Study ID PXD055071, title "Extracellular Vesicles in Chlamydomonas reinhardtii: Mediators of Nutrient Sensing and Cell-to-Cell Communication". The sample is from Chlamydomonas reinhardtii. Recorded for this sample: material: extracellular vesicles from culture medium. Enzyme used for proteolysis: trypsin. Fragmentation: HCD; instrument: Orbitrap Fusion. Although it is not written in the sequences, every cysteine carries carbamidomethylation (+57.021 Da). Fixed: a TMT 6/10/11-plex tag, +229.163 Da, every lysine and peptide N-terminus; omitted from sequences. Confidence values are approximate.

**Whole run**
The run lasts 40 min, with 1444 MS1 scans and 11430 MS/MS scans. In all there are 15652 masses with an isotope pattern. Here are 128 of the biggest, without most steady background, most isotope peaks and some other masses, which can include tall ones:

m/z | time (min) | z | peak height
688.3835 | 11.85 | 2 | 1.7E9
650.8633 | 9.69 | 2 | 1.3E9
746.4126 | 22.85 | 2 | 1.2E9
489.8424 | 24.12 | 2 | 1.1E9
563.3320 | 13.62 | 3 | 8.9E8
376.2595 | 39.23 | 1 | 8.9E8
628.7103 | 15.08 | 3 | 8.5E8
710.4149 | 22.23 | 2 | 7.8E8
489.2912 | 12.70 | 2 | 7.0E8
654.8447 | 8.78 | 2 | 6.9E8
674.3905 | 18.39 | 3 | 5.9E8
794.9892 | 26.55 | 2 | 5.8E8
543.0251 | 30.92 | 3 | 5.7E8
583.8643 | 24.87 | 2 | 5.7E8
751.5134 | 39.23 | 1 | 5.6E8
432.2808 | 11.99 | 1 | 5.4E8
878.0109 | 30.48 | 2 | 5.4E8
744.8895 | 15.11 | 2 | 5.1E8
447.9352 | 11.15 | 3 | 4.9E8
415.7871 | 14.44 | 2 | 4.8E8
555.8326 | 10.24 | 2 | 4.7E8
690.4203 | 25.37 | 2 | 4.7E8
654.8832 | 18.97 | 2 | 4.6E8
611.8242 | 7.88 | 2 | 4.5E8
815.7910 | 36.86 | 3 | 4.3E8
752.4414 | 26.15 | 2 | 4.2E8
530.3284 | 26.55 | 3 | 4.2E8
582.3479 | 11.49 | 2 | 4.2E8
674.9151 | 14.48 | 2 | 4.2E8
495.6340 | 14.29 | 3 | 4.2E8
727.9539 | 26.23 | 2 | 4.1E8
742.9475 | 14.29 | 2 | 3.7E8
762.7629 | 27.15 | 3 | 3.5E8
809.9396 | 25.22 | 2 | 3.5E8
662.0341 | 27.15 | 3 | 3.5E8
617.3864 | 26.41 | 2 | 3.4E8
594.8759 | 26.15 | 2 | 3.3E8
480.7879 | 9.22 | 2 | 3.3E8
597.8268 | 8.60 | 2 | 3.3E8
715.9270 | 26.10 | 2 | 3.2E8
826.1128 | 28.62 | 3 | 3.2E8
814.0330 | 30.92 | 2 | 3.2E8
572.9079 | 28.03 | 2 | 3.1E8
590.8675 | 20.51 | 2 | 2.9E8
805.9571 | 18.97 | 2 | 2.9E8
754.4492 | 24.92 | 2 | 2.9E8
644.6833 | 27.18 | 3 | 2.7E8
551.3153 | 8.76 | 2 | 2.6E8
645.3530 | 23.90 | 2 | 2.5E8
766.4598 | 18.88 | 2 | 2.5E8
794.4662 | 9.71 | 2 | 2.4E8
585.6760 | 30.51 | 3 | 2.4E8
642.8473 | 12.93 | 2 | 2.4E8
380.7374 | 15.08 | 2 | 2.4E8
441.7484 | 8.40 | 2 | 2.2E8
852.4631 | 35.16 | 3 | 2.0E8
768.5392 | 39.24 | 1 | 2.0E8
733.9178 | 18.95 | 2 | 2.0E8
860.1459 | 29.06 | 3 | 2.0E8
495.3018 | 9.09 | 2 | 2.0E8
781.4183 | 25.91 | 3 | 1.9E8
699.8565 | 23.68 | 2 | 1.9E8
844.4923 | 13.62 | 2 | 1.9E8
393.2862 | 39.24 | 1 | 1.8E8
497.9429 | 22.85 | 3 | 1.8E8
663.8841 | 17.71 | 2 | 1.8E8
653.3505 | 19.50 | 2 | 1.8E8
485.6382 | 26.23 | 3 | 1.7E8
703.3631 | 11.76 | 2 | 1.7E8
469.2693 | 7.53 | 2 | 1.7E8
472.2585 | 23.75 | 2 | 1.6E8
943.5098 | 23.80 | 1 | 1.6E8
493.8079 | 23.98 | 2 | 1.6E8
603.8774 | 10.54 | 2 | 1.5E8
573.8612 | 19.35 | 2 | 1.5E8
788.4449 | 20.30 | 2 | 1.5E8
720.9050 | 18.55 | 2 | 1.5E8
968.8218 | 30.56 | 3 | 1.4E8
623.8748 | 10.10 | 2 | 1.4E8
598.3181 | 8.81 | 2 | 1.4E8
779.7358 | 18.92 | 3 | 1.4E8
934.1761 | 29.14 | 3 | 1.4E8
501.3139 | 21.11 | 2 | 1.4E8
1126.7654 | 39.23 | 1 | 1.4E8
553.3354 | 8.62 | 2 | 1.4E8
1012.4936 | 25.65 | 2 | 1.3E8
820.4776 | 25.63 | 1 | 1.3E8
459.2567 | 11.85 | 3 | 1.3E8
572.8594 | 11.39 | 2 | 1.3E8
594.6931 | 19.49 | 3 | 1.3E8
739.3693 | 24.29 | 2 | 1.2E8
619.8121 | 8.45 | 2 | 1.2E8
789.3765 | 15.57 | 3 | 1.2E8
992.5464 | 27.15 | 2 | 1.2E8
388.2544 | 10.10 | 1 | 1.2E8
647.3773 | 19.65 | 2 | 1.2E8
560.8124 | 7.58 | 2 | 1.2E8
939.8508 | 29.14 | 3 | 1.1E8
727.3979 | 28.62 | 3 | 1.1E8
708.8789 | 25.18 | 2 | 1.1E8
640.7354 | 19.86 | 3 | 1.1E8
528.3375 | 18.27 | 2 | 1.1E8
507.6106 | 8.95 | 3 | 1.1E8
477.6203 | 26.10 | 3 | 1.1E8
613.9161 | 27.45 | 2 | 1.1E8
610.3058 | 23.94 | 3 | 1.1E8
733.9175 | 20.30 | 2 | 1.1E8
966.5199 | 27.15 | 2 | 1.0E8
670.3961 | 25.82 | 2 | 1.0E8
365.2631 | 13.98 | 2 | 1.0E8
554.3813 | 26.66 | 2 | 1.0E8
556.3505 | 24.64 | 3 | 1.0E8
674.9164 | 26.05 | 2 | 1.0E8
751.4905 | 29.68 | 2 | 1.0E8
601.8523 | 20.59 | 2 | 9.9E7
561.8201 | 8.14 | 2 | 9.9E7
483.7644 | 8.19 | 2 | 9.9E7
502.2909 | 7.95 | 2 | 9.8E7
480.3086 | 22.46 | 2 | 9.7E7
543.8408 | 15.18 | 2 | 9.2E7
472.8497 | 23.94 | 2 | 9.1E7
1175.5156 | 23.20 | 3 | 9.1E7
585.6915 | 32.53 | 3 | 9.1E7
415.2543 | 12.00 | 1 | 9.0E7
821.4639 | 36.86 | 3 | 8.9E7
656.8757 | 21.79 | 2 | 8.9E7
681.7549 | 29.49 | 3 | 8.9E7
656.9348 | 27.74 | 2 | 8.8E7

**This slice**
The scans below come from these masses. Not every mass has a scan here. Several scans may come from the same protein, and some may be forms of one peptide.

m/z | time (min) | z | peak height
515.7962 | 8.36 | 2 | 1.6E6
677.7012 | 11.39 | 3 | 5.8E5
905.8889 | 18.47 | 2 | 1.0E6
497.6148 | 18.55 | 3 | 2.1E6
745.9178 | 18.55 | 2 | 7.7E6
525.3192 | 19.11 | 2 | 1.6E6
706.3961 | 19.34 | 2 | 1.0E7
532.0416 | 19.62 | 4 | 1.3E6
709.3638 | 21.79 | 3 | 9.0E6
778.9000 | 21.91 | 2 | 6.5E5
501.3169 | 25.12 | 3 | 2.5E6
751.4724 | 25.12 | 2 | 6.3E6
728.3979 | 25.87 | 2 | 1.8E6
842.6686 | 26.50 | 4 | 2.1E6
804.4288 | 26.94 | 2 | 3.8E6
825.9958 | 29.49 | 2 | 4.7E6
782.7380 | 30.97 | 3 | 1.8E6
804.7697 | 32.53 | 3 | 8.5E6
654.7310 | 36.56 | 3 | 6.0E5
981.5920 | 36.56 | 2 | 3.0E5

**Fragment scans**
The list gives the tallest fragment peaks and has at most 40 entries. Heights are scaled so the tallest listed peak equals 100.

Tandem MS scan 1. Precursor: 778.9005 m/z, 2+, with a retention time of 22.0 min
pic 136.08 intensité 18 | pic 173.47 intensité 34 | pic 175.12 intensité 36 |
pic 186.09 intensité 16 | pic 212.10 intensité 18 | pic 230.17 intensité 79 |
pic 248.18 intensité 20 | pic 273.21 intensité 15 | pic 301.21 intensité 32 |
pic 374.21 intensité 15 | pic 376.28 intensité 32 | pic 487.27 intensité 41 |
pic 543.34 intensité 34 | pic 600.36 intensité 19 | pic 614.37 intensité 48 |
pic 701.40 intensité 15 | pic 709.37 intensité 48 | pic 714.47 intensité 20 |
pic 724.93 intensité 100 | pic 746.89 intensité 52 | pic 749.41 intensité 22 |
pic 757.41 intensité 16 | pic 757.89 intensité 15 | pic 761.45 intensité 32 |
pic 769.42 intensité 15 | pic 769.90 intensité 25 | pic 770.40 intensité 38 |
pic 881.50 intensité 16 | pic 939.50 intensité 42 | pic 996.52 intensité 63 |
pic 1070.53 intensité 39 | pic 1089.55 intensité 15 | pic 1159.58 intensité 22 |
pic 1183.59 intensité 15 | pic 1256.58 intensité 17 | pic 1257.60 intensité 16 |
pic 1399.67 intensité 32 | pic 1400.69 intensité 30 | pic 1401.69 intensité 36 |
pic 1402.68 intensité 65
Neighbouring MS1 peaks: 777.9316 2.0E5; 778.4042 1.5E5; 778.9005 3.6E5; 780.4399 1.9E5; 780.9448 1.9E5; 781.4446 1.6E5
Fragment annotation:
- 175.12: y1 +R
- 374.21: y4 +GAA
- 1070.53: y9
- 1256.58: y11 +AD
- 301.21: b1 +A
- 487.27: b3 +AD
- 600.36: b4 +L
- 701.40: b5 +T
- 1183.59: b8 +YW[Trp->Kynurenin]E
- 273.21: a1
- 769.90: prec-H2O^2+
- 770.40: prec-NH3^2+
- 136.08: Y immonium
- 230.17: intact tag
Potential peptides:
#1 AADLTYW[Trp->Kynurenin]EGAAR | probable
From: UDP-glucose 6-dehydrogenase (CHLRE_06g278185v5, A8J914)

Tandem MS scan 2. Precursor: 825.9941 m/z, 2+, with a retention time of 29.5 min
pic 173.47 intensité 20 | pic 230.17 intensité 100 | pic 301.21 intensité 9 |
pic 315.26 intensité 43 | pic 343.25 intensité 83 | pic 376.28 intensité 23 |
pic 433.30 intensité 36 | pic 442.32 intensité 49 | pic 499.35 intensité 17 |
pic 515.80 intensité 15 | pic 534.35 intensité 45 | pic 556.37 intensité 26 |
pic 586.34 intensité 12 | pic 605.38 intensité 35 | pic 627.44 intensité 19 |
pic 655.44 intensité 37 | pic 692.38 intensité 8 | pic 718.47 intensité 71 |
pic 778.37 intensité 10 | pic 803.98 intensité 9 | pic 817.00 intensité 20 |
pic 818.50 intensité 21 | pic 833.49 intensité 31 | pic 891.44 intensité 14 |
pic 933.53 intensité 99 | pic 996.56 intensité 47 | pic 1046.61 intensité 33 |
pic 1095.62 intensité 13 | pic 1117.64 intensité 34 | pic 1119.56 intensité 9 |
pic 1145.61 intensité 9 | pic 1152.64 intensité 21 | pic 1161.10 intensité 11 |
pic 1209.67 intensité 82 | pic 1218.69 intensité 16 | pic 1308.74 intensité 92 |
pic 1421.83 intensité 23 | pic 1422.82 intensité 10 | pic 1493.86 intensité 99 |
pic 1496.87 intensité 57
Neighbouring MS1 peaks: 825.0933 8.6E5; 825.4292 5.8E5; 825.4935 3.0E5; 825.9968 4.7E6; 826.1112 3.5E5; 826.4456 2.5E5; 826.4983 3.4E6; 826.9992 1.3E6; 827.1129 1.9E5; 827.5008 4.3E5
Fragment annotation:
- 376.28: y1 +K
- 433.30: y2 +G
- 534.35: y3 +T
- 605.38: y4 +A
- 718.47: y5 +L
- 833.49: y6 +D
- 996.56: y7 +Y
- 1095.62: y8 +V
- 1152.64: y9 +G
- 1209.67: y10 +G
- 1308.74: y11 +V
- 343.25: b1 +I
- 442.32: b2 +V
- 499.35: b3 +G
- 556.37: b4 +G
- 655.44: b5 +V
- 818.50: b6 +Y
- 933.53: b7 +D
- 1046.61: b8 +L
- 1117.64: b9 +A
- 1218.69: b10 +T
- 315.26: a1
- 627.44: a5
- 817.00: prec-H2O^2+
- 230.17: intact tag
Potential peptides:
#1 IVGGVYDLATGK | confident
From: Carbonic anhydrase (beta-CA2, Q39590)

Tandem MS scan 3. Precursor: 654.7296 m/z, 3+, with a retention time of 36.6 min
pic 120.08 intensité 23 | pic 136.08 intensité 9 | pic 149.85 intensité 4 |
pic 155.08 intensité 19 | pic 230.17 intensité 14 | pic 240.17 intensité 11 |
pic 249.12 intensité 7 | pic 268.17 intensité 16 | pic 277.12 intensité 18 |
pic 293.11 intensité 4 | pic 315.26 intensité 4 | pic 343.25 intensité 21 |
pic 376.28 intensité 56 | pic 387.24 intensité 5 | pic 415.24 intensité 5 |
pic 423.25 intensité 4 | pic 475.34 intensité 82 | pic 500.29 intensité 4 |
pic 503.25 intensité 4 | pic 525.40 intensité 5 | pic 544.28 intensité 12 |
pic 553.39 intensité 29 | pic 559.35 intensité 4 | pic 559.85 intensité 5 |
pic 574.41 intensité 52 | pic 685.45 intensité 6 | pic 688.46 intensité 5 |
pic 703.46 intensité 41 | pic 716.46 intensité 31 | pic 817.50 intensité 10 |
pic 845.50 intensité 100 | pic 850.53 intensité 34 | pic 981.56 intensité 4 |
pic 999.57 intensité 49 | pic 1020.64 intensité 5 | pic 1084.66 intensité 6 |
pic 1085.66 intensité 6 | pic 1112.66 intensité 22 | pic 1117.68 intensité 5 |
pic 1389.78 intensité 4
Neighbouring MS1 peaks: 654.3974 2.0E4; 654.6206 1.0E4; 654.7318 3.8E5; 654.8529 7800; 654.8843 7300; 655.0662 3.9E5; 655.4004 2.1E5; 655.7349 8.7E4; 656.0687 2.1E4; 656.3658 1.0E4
Fragment annotation:
- 376.28: y1 +K
- 475.34: y2 +V
- 574.41: y3 +V
- 703.46: y4 +E
- 850.53: y5 +F
- 1020.64: y7 +GL
- 1117.68: y8 +P
- 559.35: y8^2+
- 343.25: b1 +L
- 553.39: b3 +PI
- 716.46: b4 +Y
- 845.50: b5 +E
- 999.57: b7 +PG
- 1112.66: b8 +L
- 685.45: y4-H2O
- 981.56: b7-H2O
- 315.26: a1
- 525.40: a3
- 688.46: a4
- 817.50: a5
- 1084.66: a8
- 155.08: internal-PG
- 249.12: internal-FE-CO
- 268.17: internal-PGL
- 277.12: internal-FE
- 293.11: internal-YE
- 415.24: internal-PGLF
- 503.25: internal-PIYE
- 544.28: internal-PGLFE
- 120.08: F immonium
- 136.08: Y immonium
- 230.17: intact tag
- 559.85: y8^2+ isotope
- 1085.66: a8 isotope
Potential peptides:
#1 LPIYEPGLFEVVK | confident
From: a variant or close relative of UDP-glucose 6-dehydrogenase (CHLRE_06g278185v5, A8J914)

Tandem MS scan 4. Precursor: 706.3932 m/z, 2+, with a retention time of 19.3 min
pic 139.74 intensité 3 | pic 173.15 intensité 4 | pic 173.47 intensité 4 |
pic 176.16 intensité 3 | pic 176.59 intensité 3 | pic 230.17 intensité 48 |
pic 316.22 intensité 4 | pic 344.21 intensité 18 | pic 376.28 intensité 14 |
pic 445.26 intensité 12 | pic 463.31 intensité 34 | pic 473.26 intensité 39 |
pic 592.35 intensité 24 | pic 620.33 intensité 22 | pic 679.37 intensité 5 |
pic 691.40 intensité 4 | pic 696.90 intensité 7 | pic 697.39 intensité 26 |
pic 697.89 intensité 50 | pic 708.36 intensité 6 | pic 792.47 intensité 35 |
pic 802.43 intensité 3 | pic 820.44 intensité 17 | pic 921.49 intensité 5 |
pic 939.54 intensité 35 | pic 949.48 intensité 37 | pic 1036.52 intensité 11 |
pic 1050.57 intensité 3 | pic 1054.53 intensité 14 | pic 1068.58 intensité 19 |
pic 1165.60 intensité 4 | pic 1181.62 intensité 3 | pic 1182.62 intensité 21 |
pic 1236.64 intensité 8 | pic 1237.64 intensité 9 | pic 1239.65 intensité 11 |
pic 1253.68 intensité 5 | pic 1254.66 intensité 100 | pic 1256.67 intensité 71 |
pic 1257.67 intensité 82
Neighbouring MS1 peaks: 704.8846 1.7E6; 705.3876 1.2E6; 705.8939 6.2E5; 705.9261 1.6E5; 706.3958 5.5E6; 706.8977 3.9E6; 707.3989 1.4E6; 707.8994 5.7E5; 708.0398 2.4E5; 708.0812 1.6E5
Fragment annotation:
- 376.28: y1 +K
- 463.31: y2 +S
- 592.35: y3 +E
- 792.47: y5 +SL
- 939.54: y6 +F
- 1068.58: y7 +E
- 344.21: b1 +N
- 473.26: b2 +E
- 620.33: b3 +F
- 820.44: b5 +SL
- 949.48: b6 +E
- 1036.52: b7 +S
- 1050.57: y7-H2O
- 802.43: b5-H2O
- 316.22: a1
- 445.26: a2
- 921.49: a6
- 697.39: prec-H2O^2+
- 697.89: prec-NH3^2+
- 230.17: intact tag
Potential peptides:
#1 NEFSLESK | confident
From: Ras-related protein YPTC6 (YPTC6, Q39572)

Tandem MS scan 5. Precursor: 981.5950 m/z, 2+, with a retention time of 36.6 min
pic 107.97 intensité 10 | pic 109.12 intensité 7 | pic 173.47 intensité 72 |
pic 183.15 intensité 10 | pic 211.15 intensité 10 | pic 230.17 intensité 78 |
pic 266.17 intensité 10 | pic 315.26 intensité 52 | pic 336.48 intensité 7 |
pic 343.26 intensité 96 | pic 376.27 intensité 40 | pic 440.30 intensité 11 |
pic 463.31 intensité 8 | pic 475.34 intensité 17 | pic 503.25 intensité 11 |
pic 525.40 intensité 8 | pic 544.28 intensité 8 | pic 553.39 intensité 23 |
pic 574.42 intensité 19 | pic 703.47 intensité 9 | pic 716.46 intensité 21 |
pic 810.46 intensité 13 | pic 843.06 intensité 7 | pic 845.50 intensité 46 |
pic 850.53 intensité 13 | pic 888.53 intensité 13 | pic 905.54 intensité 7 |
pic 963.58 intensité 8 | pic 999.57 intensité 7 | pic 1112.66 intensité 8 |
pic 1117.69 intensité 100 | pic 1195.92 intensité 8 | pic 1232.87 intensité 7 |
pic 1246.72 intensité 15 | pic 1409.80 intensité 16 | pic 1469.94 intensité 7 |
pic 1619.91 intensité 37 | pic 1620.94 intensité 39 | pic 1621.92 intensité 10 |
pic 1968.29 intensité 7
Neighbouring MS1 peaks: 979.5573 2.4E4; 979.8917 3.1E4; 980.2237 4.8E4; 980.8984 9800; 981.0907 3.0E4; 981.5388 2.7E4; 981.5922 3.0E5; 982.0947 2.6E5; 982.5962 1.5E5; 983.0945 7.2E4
Same neutral mass as scan 3, in a different charge state and at about the same time. Recurring here: scan 3's b7, b8, y1, y2, y3, y4, y5 and y8.
Fragment annotation:
- 376.27: y1 +K
- 475.34: y2 +V
- 574.42: y3 +V
- 703.47: y4 +E
- 850.53: y5 +F
- 1117.69: y8 +PGL
- 1246.72: y9 +E
- 1409.80: y10 +Y
- 1619.91: y12 +PI
- 810.46: y12^2+
- 343.26: b1 +L
- 440.30: b2 +P
- 553.39: b3 +I
- 716.46: b4 +Y
- 845.50: b5 +E
- 999.57: b7 +PG
- 1112.66: b8 +L
- 315.26: a1
- 525.40: a3
- 183.15: internal-PI-CO
- 211.15: internal-PI
- 503.25: internal-PIYE
- 544.28: internal-PGLFE
- 230.17: intact tag
Potential peptides:
#1 LPIYEPGLFEVVK | confident
From: a variant or close relative of UDP-glucose 6-dehydrogenase (CHLRE_06g278185v5, A8J914)

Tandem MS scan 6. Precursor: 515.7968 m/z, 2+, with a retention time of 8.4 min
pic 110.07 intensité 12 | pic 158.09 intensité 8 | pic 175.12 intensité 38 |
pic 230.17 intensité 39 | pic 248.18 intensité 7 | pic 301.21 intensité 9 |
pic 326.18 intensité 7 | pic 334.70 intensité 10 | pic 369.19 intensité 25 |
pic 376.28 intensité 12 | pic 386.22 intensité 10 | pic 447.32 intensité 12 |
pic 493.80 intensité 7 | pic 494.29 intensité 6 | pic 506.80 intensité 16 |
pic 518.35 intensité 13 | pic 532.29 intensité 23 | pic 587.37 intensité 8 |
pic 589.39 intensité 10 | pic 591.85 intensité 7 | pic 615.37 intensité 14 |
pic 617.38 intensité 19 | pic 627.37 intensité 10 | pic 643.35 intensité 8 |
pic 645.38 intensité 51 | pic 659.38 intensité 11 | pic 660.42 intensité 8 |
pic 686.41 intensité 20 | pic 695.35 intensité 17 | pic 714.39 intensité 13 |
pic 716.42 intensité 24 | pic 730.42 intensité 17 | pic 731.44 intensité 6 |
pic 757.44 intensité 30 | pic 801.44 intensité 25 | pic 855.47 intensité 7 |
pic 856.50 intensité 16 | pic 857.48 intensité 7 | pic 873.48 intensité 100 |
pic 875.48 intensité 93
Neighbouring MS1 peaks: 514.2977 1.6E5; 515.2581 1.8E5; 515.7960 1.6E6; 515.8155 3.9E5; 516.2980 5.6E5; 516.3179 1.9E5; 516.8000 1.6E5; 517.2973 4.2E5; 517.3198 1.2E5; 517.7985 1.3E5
Fragment annotation:
- 175.12: y1 +R
- 386.22: y4 +PGG
- 643.35: y7 +SGL
- 714.39: y8 +A
- 532.29: b4
- 645.38: b5 +L
- 158.09: y1-NH3
- 369.19: y4-NH3
- 627.37: b5-H2O
- 617.38: a5
- 506.80: prec-H2O^2+
- 230.17: intact tag
Potential peptides:
#1 SASGLPGGR | confident
From: Uncharacterized protein (CHLRE_02g084150v5, A0A2K3E0P6)

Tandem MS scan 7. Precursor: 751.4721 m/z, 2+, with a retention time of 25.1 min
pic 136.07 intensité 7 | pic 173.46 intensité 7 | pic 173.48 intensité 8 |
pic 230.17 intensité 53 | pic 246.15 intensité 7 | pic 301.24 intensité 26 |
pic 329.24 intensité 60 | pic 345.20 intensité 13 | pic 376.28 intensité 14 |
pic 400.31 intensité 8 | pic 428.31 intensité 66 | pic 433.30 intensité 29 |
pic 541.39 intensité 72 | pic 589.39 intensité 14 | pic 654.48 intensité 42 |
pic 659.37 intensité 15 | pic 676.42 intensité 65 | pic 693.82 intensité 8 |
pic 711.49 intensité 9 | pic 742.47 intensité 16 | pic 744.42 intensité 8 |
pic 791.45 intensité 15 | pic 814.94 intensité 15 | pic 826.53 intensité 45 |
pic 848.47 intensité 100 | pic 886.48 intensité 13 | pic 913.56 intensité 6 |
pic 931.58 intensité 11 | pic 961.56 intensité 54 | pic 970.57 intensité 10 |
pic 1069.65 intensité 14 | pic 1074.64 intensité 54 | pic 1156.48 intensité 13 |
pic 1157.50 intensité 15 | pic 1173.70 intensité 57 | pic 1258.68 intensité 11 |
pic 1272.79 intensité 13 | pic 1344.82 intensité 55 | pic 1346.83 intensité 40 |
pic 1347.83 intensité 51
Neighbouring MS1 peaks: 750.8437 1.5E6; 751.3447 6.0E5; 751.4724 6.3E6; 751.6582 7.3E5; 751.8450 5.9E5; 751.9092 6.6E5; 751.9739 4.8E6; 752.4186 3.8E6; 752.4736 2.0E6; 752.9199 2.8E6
Fragment annotation:
- 376.28: y1 +K
- 433.30: y2 +G
- 589.39: y4 +GV
- 676.42: y5 +S
- 791.45: y6 +D
- 848.47: y7 +G
- 961.56: y8 +I
- 1074.64: y9 +L
- 1173.70: y10 +V
- 329.24: b1 +V
- 428.31: b2 +V
- 541.39: b3 +L
- 654.48: b4 +I
- 711.49: b5 +G
- 826.53: b6 +D
- 913.56: b7 +S
- 970.57: b8 +G
- 1069.65: b9 +V
- 301.24: a1
- 400.31: a2
- 742.47: prec-H2O^2+
- 230.17: intact tag
Potential peptides:
#1 VVLIGDSGVGK | confident
From: Ras-related protein YPTC6 (YPTC6, Q39572)

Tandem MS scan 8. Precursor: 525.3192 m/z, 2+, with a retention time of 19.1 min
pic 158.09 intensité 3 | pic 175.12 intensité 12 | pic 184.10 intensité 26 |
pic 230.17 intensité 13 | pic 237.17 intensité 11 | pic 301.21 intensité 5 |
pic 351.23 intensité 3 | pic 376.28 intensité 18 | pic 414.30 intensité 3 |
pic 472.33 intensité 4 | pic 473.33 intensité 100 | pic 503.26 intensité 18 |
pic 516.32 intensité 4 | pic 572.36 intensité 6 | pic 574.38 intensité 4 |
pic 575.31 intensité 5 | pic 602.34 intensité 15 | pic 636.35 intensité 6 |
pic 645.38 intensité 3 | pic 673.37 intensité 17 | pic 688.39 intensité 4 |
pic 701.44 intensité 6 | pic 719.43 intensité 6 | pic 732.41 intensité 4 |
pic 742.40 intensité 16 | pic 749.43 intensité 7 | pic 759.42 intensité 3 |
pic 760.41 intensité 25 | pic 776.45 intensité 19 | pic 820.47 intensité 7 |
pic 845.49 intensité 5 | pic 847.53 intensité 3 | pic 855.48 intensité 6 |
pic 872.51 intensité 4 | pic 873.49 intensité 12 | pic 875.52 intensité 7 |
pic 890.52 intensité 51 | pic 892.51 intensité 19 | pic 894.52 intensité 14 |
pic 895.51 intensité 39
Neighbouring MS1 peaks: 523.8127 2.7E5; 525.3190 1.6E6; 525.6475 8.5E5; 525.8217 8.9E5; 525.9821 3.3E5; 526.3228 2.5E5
Fragment annotation:
- 175.12: y1 +R
- 636.35: y6
- 749.43: y7 +I
- 301.21: b1 +A
- 414.30: b2 +I
- 572.36: b4 +TG
- 719.43: b5 +F
- 776.45: b6 +G
- 875.52: b7 +V
- 158.09: y1-NH3
- 732.41: y7-NH3
- 847.53: a7
- 516.32: prec-H2O^2+
- 230.17: intact tag
Potential peptides:
#1 AITGFGVR | confident
From: Pherophorin domain-containing protein (CHLRE_09g404201v5, A0A2K3DCL5)

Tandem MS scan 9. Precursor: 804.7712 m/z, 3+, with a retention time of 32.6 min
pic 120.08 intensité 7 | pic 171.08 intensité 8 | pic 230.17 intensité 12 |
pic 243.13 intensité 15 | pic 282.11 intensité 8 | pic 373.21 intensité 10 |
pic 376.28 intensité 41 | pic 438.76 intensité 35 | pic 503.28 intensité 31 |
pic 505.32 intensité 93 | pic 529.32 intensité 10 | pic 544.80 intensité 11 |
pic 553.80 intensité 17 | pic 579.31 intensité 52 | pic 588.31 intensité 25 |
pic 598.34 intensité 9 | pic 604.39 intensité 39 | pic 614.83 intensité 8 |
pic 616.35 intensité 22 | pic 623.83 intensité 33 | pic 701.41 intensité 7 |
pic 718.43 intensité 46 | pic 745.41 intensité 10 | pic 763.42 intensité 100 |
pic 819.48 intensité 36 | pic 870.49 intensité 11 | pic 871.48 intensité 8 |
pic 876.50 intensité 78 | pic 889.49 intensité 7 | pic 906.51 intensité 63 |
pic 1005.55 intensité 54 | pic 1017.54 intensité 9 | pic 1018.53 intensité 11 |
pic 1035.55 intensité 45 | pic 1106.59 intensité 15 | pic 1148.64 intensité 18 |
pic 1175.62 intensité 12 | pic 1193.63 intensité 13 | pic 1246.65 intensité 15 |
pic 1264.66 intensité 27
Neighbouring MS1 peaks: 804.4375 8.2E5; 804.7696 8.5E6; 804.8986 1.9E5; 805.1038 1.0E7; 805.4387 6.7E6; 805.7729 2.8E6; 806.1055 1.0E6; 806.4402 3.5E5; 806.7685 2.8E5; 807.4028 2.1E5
Fragment annotation:
- 376.28: y1 +K
- 505.32: y2 +E
- 604.39: y3 +V
- 718.43: y4 +N
- 819.48: y5 +T
- 906.51: y6 +S
- 1035.55: y7 +E
- 1148.64: y8 +L
- 529.32: b3 +EGL
- 616.35: b4 +S
- 763.42: b5 +F
- 876.50: b6 +I
- 1005.55: b7 +E
- 1106.59: b8 +T
- 1193.63: b9 +S
- 1264.66: b10 +A
- 701.41: y4-NH3
- 889.49: y6-NH3
- 1017.54: y7-H2O
- 1018.53: y7-NH3
- 598.34: b4-H2O
- 745.41: b5-H2O
- 1175.62: b9-H2O
- 1246.65: b10-H2O
- 243.13: internal-IE
- 373.21: internal-TSAL
- 120.08: F immonium
- 230.17: intact tag
Potential peptides:
#1 EGLSFIETSALESTNVEK | confident
From: Ras-related protein YPTC6 (YPTC6, Q39572)

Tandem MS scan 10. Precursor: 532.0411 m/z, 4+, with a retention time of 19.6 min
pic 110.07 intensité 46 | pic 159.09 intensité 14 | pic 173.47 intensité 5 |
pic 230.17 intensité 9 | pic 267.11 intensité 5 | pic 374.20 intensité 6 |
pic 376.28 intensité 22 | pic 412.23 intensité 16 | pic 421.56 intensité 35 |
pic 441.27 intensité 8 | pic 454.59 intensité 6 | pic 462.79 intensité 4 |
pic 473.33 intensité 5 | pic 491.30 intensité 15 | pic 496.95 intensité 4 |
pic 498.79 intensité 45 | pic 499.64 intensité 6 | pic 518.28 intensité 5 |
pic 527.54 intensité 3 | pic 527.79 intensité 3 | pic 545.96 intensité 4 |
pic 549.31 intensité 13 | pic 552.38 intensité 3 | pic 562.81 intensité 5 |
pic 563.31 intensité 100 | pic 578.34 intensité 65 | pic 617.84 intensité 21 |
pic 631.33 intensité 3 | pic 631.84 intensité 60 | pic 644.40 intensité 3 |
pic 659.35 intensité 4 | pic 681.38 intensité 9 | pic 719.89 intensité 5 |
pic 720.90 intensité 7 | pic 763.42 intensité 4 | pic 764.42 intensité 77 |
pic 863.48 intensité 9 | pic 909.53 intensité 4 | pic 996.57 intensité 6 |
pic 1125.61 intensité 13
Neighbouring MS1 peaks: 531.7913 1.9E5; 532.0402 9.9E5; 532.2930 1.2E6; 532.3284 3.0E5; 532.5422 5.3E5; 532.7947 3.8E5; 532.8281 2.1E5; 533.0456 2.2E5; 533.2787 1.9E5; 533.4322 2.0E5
Fragment annotation:
- 376.28: y1 +K
- 491.30: y2 +D
- 578.34: y3 +S
- 764.42: y4 +W
- 863.48: y5 +V
- 441.27: b6^2+
- 996.57: b7 +D
- 498.79: b7^2+
- 1125.61: b8 +E
- 563.31: b8^2+
- 631.84: b9^2+ +H
- 421.56: b9^3+
- 681.38: b10^2+ +V
- 454.59: b10^3+
- 374.20: y4-NH3^2+
- 527.54: prec-H2O^4+
- 527.79: prec-NH3^4+
- 267.11: internal-EH
- 110.07: H immonium
- 159.09: W immonium
- 230.17: intact tag
Potential peptides:
#1 RPLIGDDEHVWSDK | confident
From: phosphoenolpyruvate carboxykinase (ATP) (CHLRE_02g141400v5, A8J0N7)

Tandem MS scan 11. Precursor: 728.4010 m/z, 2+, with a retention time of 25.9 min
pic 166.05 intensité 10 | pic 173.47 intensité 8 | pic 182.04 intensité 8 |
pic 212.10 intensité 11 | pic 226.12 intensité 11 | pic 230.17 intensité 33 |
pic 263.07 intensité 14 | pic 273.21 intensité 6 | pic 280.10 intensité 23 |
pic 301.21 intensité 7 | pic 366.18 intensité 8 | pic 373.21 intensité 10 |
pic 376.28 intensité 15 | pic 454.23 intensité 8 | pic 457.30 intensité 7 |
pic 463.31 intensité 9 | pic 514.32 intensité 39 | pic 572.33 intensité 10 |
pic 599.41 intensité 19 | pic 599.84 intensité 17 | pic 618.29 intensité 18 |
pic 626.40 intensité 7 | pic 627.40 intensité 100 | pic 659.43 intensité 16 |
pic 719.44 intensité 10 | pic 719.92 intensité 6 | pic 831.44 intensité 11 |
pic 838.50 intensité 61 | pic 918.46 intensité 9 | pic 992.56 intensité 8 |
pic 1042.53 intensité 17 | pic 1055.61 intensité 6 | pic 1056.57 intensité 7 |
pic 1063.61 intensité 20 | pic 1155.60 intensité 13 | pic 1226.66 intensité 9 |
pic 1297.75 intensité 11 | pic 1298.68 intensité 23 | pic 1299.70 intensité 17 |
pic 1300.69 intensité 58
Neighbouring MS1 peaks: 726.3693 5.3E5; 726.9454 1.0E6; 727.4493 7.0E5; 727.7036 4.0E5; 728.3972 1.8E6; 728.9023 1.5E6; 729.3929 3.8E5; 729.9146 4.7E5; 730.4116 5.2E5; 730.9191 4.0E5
Fragment annotation:
- 166.05: y1 +M[Oxidation]
- 280.10: y2 +N
- 618.29: y6
- 457.30: b2 +NL
- 514.32: b3 +G
- 627.40: b4 +I
- 838.50: b6 +PN
- 992.56: b8 +PG
- 1063.61: b9 +A
- 263.07: y2-NH3
- 599.41: a4
- 212.10: internal-PN
- 226.12: internal-PGA
- 366.18: internal-PNPG
- 230.17: intact tag
Potential peptides:
#1 NLGIPNPGALNM[Oxidation] | probable
From: CR084 protein (CHLRE_10g458550v5, Q84X70)

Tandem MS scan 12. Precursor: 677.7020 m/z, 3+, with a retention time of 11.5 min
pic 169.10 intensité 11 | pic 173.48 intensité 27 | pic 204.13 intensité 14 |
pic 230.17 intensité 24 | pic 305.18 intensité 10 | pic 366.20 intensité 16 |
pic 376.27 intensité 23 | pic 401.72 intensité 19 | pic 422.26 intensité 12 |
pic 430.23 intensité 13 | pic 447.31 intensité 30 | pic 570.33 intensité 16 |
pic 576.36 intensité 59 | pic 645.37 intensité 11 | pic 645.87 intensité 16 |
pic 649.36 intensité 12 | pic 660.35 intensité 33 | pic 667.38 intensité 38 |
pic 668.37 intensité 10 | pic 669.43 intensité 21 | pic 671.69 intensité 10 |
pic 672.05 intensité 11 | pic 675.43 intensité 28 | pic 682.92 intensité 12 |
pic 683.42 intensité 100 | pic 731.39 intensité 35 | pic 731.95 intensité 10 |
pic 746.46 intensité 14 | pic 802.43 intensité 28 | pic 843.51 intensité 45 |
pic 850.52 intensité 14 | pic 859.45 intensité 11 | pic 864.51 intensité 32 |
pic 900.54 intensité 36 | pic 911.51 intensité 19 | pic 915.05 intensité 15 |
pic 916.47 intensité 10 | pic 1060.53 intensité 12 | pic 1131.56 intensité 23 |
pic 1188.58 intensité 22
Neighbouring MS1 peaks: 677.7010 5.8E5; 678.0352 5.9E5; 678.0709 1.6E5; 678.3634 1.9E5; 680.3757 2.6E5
Fragment annotation:
- 376.27: y1 +K
- 447.31: y2 +A
- 576.36: y3 +E
- 675.43: y4 +V
- 746.46: y5 +A
- 843.51: y6 +P
- 422.26: y6^2+
- 900.54: y7 +G
- 660.35: b6
- 731.39: b7 +A
- 802.43: b8 +A
- 859.45: b9 +G
- 916.47: b10 +G
- 1060.53: b12 +SG
- 1131.56: b13 +A
- 1188.58: b14 +G
- 671.69: prec-H2O^3+
- 169.10: internal-PA
- 230.17: intact tag
Potential peptides:
#1 SASGGAAAGGSGAGPAVEAK | confident
From: tRNA (adenine(58)-N(1))-methyltransferase non-catalytic subunit TRM6 (CHLRE_12g543100v5, A0A2K3D6S5)

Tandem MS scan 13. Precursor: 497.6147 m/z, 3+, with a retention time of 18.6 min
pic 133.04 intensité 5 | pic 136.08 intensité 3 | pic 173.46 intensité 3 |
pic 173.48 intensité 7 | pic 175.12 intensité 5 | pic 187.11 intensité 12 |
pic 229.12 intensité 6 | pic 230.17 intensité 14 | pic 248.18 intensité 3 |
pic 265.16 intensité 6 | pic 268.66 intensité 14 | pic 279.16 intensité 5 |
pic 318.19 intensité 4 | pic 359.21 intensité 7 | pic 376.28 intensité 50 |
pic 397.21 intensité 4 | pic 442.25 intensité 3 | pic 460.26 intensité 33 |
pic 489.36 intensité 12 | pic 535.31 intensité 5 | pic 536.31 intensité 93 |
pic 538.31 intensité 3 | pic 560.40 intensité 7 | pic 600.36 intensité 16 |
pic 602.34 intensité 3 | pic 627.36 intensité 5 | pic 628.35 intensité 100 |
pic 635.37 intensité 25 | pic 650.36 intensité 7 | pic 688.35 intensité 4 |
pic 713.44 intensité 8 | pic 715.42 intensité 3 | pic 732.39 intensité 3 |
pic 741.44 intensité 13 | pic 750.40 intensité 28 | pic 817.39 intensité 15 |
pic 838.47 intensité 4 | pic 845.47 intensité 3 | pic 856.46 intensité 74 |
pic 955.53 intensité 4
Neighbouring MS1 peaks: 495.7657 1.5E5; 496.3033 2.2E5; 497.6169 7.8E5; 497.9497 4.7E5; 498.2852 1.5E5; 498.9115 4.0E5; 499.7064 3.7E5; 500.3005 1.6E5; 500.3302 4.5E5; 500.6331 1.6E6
Fragment annotation:
- 376.28: y1 +K
- 536.31: y2 +C
- 268.66: y2^2+
- 635.37: y3 +V
- 318.19: y3^2+
- 750.40: y4 +D
- 359.21: b1 +E
- 460.26: b2 +T
- 628.35: b4 +PA
- 741.44: b5 +I
- 856.46: b6 +D
- 955.53: b7 +V
- 732.39: y4-H2O
- 442.25: b2-H2O
- 600.36: a4
- 713.44: a5
- 229.12: internal-ID
- 397.21: internal-PAID
- 133.04: C(cam) immonium
- 230.17: intact tag
Potential peptides:
#1 ETPAIDVCK | confident
From: UDP-glucose 6-dehydrogenase (CHLRE_06g278185v5, A8J914)

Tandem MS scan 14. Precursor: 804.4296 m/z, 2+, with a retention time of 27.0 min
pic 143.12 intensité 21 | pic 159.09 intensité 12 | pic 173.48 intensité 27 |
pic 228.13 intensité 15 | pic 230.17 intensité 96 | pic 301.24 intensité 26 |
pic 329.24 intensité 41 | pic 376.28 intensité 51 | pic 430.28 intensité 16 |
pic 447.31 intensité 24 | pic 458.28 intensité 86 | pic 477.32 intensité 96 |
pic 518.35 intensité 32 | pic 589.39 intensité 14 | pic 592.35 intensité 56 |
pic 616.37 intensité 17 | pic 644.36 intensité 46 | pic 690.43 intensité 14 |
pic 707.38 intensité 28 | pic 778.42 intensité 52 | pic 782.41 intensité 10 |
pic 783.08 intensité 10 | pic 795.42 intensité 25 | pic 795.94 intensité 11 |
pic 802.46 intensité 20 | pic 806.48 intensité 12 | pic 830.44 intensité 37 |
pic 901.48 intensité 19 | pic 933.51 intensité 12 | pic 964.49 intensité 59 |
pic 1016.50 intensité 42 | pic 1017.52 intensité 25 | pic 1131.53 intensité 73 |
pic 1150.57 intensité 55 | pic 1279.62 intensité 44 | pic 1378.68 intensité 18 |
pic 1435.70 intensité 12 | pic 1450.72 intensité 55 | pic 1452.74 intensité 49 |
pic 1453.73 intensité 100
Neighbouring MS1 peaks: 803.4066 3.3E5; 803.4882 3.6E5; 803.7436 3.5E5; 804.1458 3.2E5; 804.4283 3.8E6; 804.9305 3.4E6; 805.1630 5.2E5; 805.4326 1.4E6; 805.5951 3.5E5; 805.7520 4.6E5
Fragment annotation:
- 376.28: y1 +K
- 477.32: y2 +T
- 592.35: y3 +D
- 707.38: y4 +D
- 778.42: y5 +A
- 964.49: y6 +W
- 1150.57: y7 +W
- 1279.62: y8 +E
- 329.24: b1 +V
- 458.28: b2 +E
- 644.36: b3 +W
- 830.44: b4 +W
- 901.48: b5 +A
- 1016.50: b6 +D
- 1131.53: b7 +D
- 301.24: a1
- 430.28: a2
- 616.37: a3
- 795.42: prec-H2O^2+
- 159.09: W immonium
- 230.17: intact tag
Potential peptides:
#1 VEWWADDTK | confident
From: Pherophorin domain-containing protein (CHLRE_09g404201v5, A0A2K3DCL5)

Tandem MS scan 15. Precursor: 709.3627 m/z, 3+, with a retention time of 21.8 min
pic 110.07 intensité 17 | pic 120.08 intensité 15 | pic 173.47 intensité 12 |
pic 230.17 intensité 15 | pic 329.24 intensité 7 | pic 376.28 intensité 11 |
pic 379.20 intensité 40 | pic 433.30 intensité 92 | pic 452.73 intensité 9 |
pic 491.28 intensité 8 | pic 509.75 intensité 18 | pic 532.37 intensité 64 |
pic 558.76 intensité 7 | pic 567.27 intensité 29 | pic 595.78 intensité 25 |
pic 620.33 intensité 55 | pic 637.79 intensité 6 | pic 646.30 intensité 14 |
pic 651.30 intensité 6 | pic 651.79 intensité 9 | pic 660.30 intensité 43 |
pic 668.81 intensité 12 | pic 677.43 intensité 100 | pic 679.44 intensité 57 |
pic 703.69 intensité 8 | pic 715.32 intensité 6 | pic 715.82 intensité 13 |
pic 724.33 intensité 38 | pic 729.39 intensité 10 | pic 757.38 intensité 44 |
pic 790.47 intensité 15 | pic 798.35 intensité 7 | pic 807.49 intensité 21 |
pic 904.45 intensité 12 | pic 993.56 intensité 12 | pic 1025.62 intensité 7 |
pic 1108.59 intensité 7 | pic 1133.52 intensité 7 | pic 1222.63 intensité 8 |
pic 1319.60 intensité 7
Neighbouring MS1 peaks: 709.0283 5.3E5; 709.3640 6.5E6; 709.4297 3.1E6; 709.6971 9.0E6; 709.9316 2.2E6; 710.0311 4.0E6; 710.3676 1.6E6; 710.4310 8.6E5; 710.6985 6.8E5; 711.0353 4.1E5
Fragment annotation:
- 376.28: y1 +K
- 433.30: y2 +G
- 532.37: y3 +V
- 679.44: y4 +F
- 807.49: y5 +Q
- 993.56: y7 +GE
- 1108.59: y8 +D
- 1222.63: y9 +N
- 491.28: b2 +NF
- 620.33: b3 +E
- 757.38: b4 +H
- 379.20: b4^2+
- 904.45: b5 +F
- 452.73: b5^2+
- 509.75: b6^2+ +N
- 1133.52: b7 +D
- 567.27: b7^2+
- 595.78: b8^2+ +G
- 1319.60: b9 +E
- 660.30: b9^2+
- 724.33: b10^2+ +Q
- 790.47: y5-NH3
- 651.30: b9-H2O^2+
- 651.79: b9-NH3^2+
- 715.32: b10-H2O^2+
- 715.82: b10-NH3^2+
- 729.39: a4
- 703.69: prec-NH3^3+
- 110.07: H immonium
- 120.08: F immonium
- 230.17: intact tag
Potential peptides:
#1 NFEHFNDGEQFVGK | confident
From: phosphoenolpyruvate carboxykinase (ATP) (CHLRE_02g141400v5, A8J0N7)

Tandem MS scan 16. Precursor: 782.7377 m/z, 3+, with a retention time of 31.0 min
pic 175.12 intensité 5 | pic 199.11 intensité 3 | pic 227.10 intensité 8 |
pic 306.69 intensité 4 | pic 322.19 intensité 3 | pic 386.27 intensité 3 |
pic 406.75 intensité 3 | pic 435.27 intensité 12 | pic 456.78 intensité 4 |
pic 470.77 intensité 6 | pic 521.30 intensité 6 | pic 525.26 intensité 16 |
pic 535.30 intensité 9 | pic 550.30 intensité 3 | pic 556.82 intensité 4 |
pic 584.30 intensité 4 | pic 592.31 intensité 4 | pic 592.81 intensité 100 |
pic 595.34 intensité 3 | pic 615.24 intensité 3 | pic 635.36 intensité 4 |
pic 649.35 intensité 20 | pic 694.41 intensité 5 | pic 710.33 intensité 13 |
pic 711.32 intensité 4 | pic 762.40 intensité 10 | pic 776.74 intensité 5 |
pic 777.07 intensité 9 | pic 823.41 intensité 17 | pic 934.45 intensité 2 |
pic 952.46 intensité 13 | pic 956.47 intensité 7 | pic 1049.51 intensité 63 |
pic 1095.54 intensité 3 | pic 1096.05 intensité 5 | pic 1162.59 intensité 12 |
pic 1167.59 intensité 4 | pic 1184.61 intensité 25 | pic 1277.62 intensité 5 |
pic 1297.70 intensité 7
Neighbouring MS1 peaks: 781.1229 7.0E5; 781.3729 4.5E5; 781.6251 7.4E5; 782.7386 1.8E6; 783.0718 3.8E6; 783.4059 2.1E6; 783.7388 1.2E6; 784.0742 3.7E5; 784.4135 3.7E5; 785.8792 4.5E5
Fragment annotation:
- 175.12: y1 +R
- 322.19: y2 +F
- 435.27: y3 +I
- 550.30: y4 +D
- 710.33: y5 +C
- 823.41: y6 +I
- 952.46: y7 +E
- 1049.51: y8 +P
- 525.26: y8^2+
- 1162.59: y9 +L
- 1277.62: y10 +D
- 386.27: b1 +R
- 306.69: b3^2+ +PE
- 406.75: b5^2+ +VT
- 470.77: b6^2+ +Q
- 535.30: b7^2+ +E
- 1184.61: b8 +D
- 592.81: b8^2+
- 1297.70: b9 +L
- 649.35: b9^2+
- 762.40: b11^2+ +PE
- 956.47: b14^2+ +ICD
- 934.45: y7-H2O
- 595.34: b3-NH3
- 694.41: b4-NH3
- 1167.59: b8-NH3
- 584.30: b8-NH3^2+
- 776.74: prec-H2O^3+
- 777.07: prec-NH3^3+
- 199.11: internal-PE-CO
- 227.10: internal-PE
- 615.24: internal-PEICD
Potential peptides:
#1 RPEVTQEDLPEICDIFR | confident
From: Uncharacterized protein (CHLRE_02g084150v5, A0A2K3E0P6)

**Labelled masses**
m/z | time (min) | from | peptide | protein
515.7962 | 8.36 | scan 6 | SASGLPGGR | Uncharacterized protein (A0A2K3E0P6)
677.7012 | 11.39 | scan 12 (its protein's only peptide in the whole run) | SASGGAAAGGSGAGPAVEAK | tRNA (adenine(58)-N(1))-methyltransferase non-catalytic subunit TRM6 (A0A2K3D6S5) (rests on one peptide)
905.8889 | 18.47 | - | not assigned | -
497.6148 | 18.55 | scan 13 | ETPAIDVCK | UDP-glucose 6-dehydrogenase (A8J914)
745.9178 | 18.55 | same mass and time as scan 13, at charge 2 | ETPAIDVCK | UDP-glucose 6-dehydrogenase (A8J914)
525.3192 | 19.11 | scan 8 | AITGFGVR | Pherophorin domain-containing protein (A0A2K3DCL5)
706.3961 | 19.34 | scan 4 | NEFSLESK | YPTC6
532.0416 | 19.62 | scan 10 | RPLIGDDEHVWSDK | phosphoenolpyruvate carboxykinase (ATP) (A8J0N7)
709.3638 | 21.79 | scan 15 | NFEHFNDGEQFVGK | phosphoenolpyruvate carboxykinase (ATP) (A8J0N7)
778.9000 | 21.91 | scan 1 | AADLTYW[Trp->Kynurenin]EGAAR | UDP-glucose 6-dehydrogenase (A8J914)
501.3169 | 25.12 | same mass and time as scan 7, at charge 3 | VVLIGDSGVGK | YPTC6
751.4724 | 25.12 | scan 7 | VVLIGDSGVGK | YPTC6
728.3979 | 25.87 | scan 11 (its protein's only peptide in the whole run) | NLGIPNPGALNM[Oxidation] | CR084 protein (Q84X70) (rests on one peptide)
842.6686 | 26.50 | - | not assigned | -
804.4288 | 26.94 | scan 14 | VEWWADDTK | Pherophorin domain-containing protein (A0A2K3DCL5)
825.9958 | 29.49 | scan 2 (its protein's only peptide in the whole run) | IVGGVYDLATGK | beta-CA2 (rests on one peptide)
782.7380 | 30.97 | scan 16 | RPEVTQEDLPEICDIFR | Uncharacterized protein (A0A2K3E0P6)
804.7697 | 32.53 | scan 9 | EGLSFIETSALESTNVEK | YPTC6
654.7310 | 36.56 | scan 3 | LPIYEPGLFEVVK | a variant or close relative of UDP-glucose 6-dehydrogenase (A8J914)
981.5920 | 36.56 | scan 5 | LPIYEPGLFEVVK | a variant or close relative of UDP-glucose 6-dehydrogenase (A8J914)

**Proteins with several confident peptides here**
- Scans 1, 3, 5 and 13: 3 peptides of UDP-glucose 6-dehydrogenase (CHLRE_06g278185v5, A8J914) or of its close relatives.
- Scans 4, 7 and 9: 3 peptides of Ras-related protein YPTC6 (YPTC6, Q39572). These scans cover residues 15-25, 35-42 and 147-164 of its 216 residues.
- Scans 6 and 16: 2 peptides of Uncharacterized protein (CHLRE_02g084150v5, A0A2K3E0P6). These scans cover residues 1344-1360 and 2970-2978 of its 3306 residues.
- Scans 8 and 14: 2 peptides of Pherophorin domain-containing protein (CHLRE_09g404201v5, A0A2K3DCL5). These scans cover residues 1227-1235 and 1238-1245 of its 1339 residues.
- Scans 10 and 15: 2 peptides of phosphoenolpyruvate carboxykinase (ATP) (CHLRE_02g141400v5, A8J0N7). These scans cover residues 306-319 and 567-580 of its 610 residues.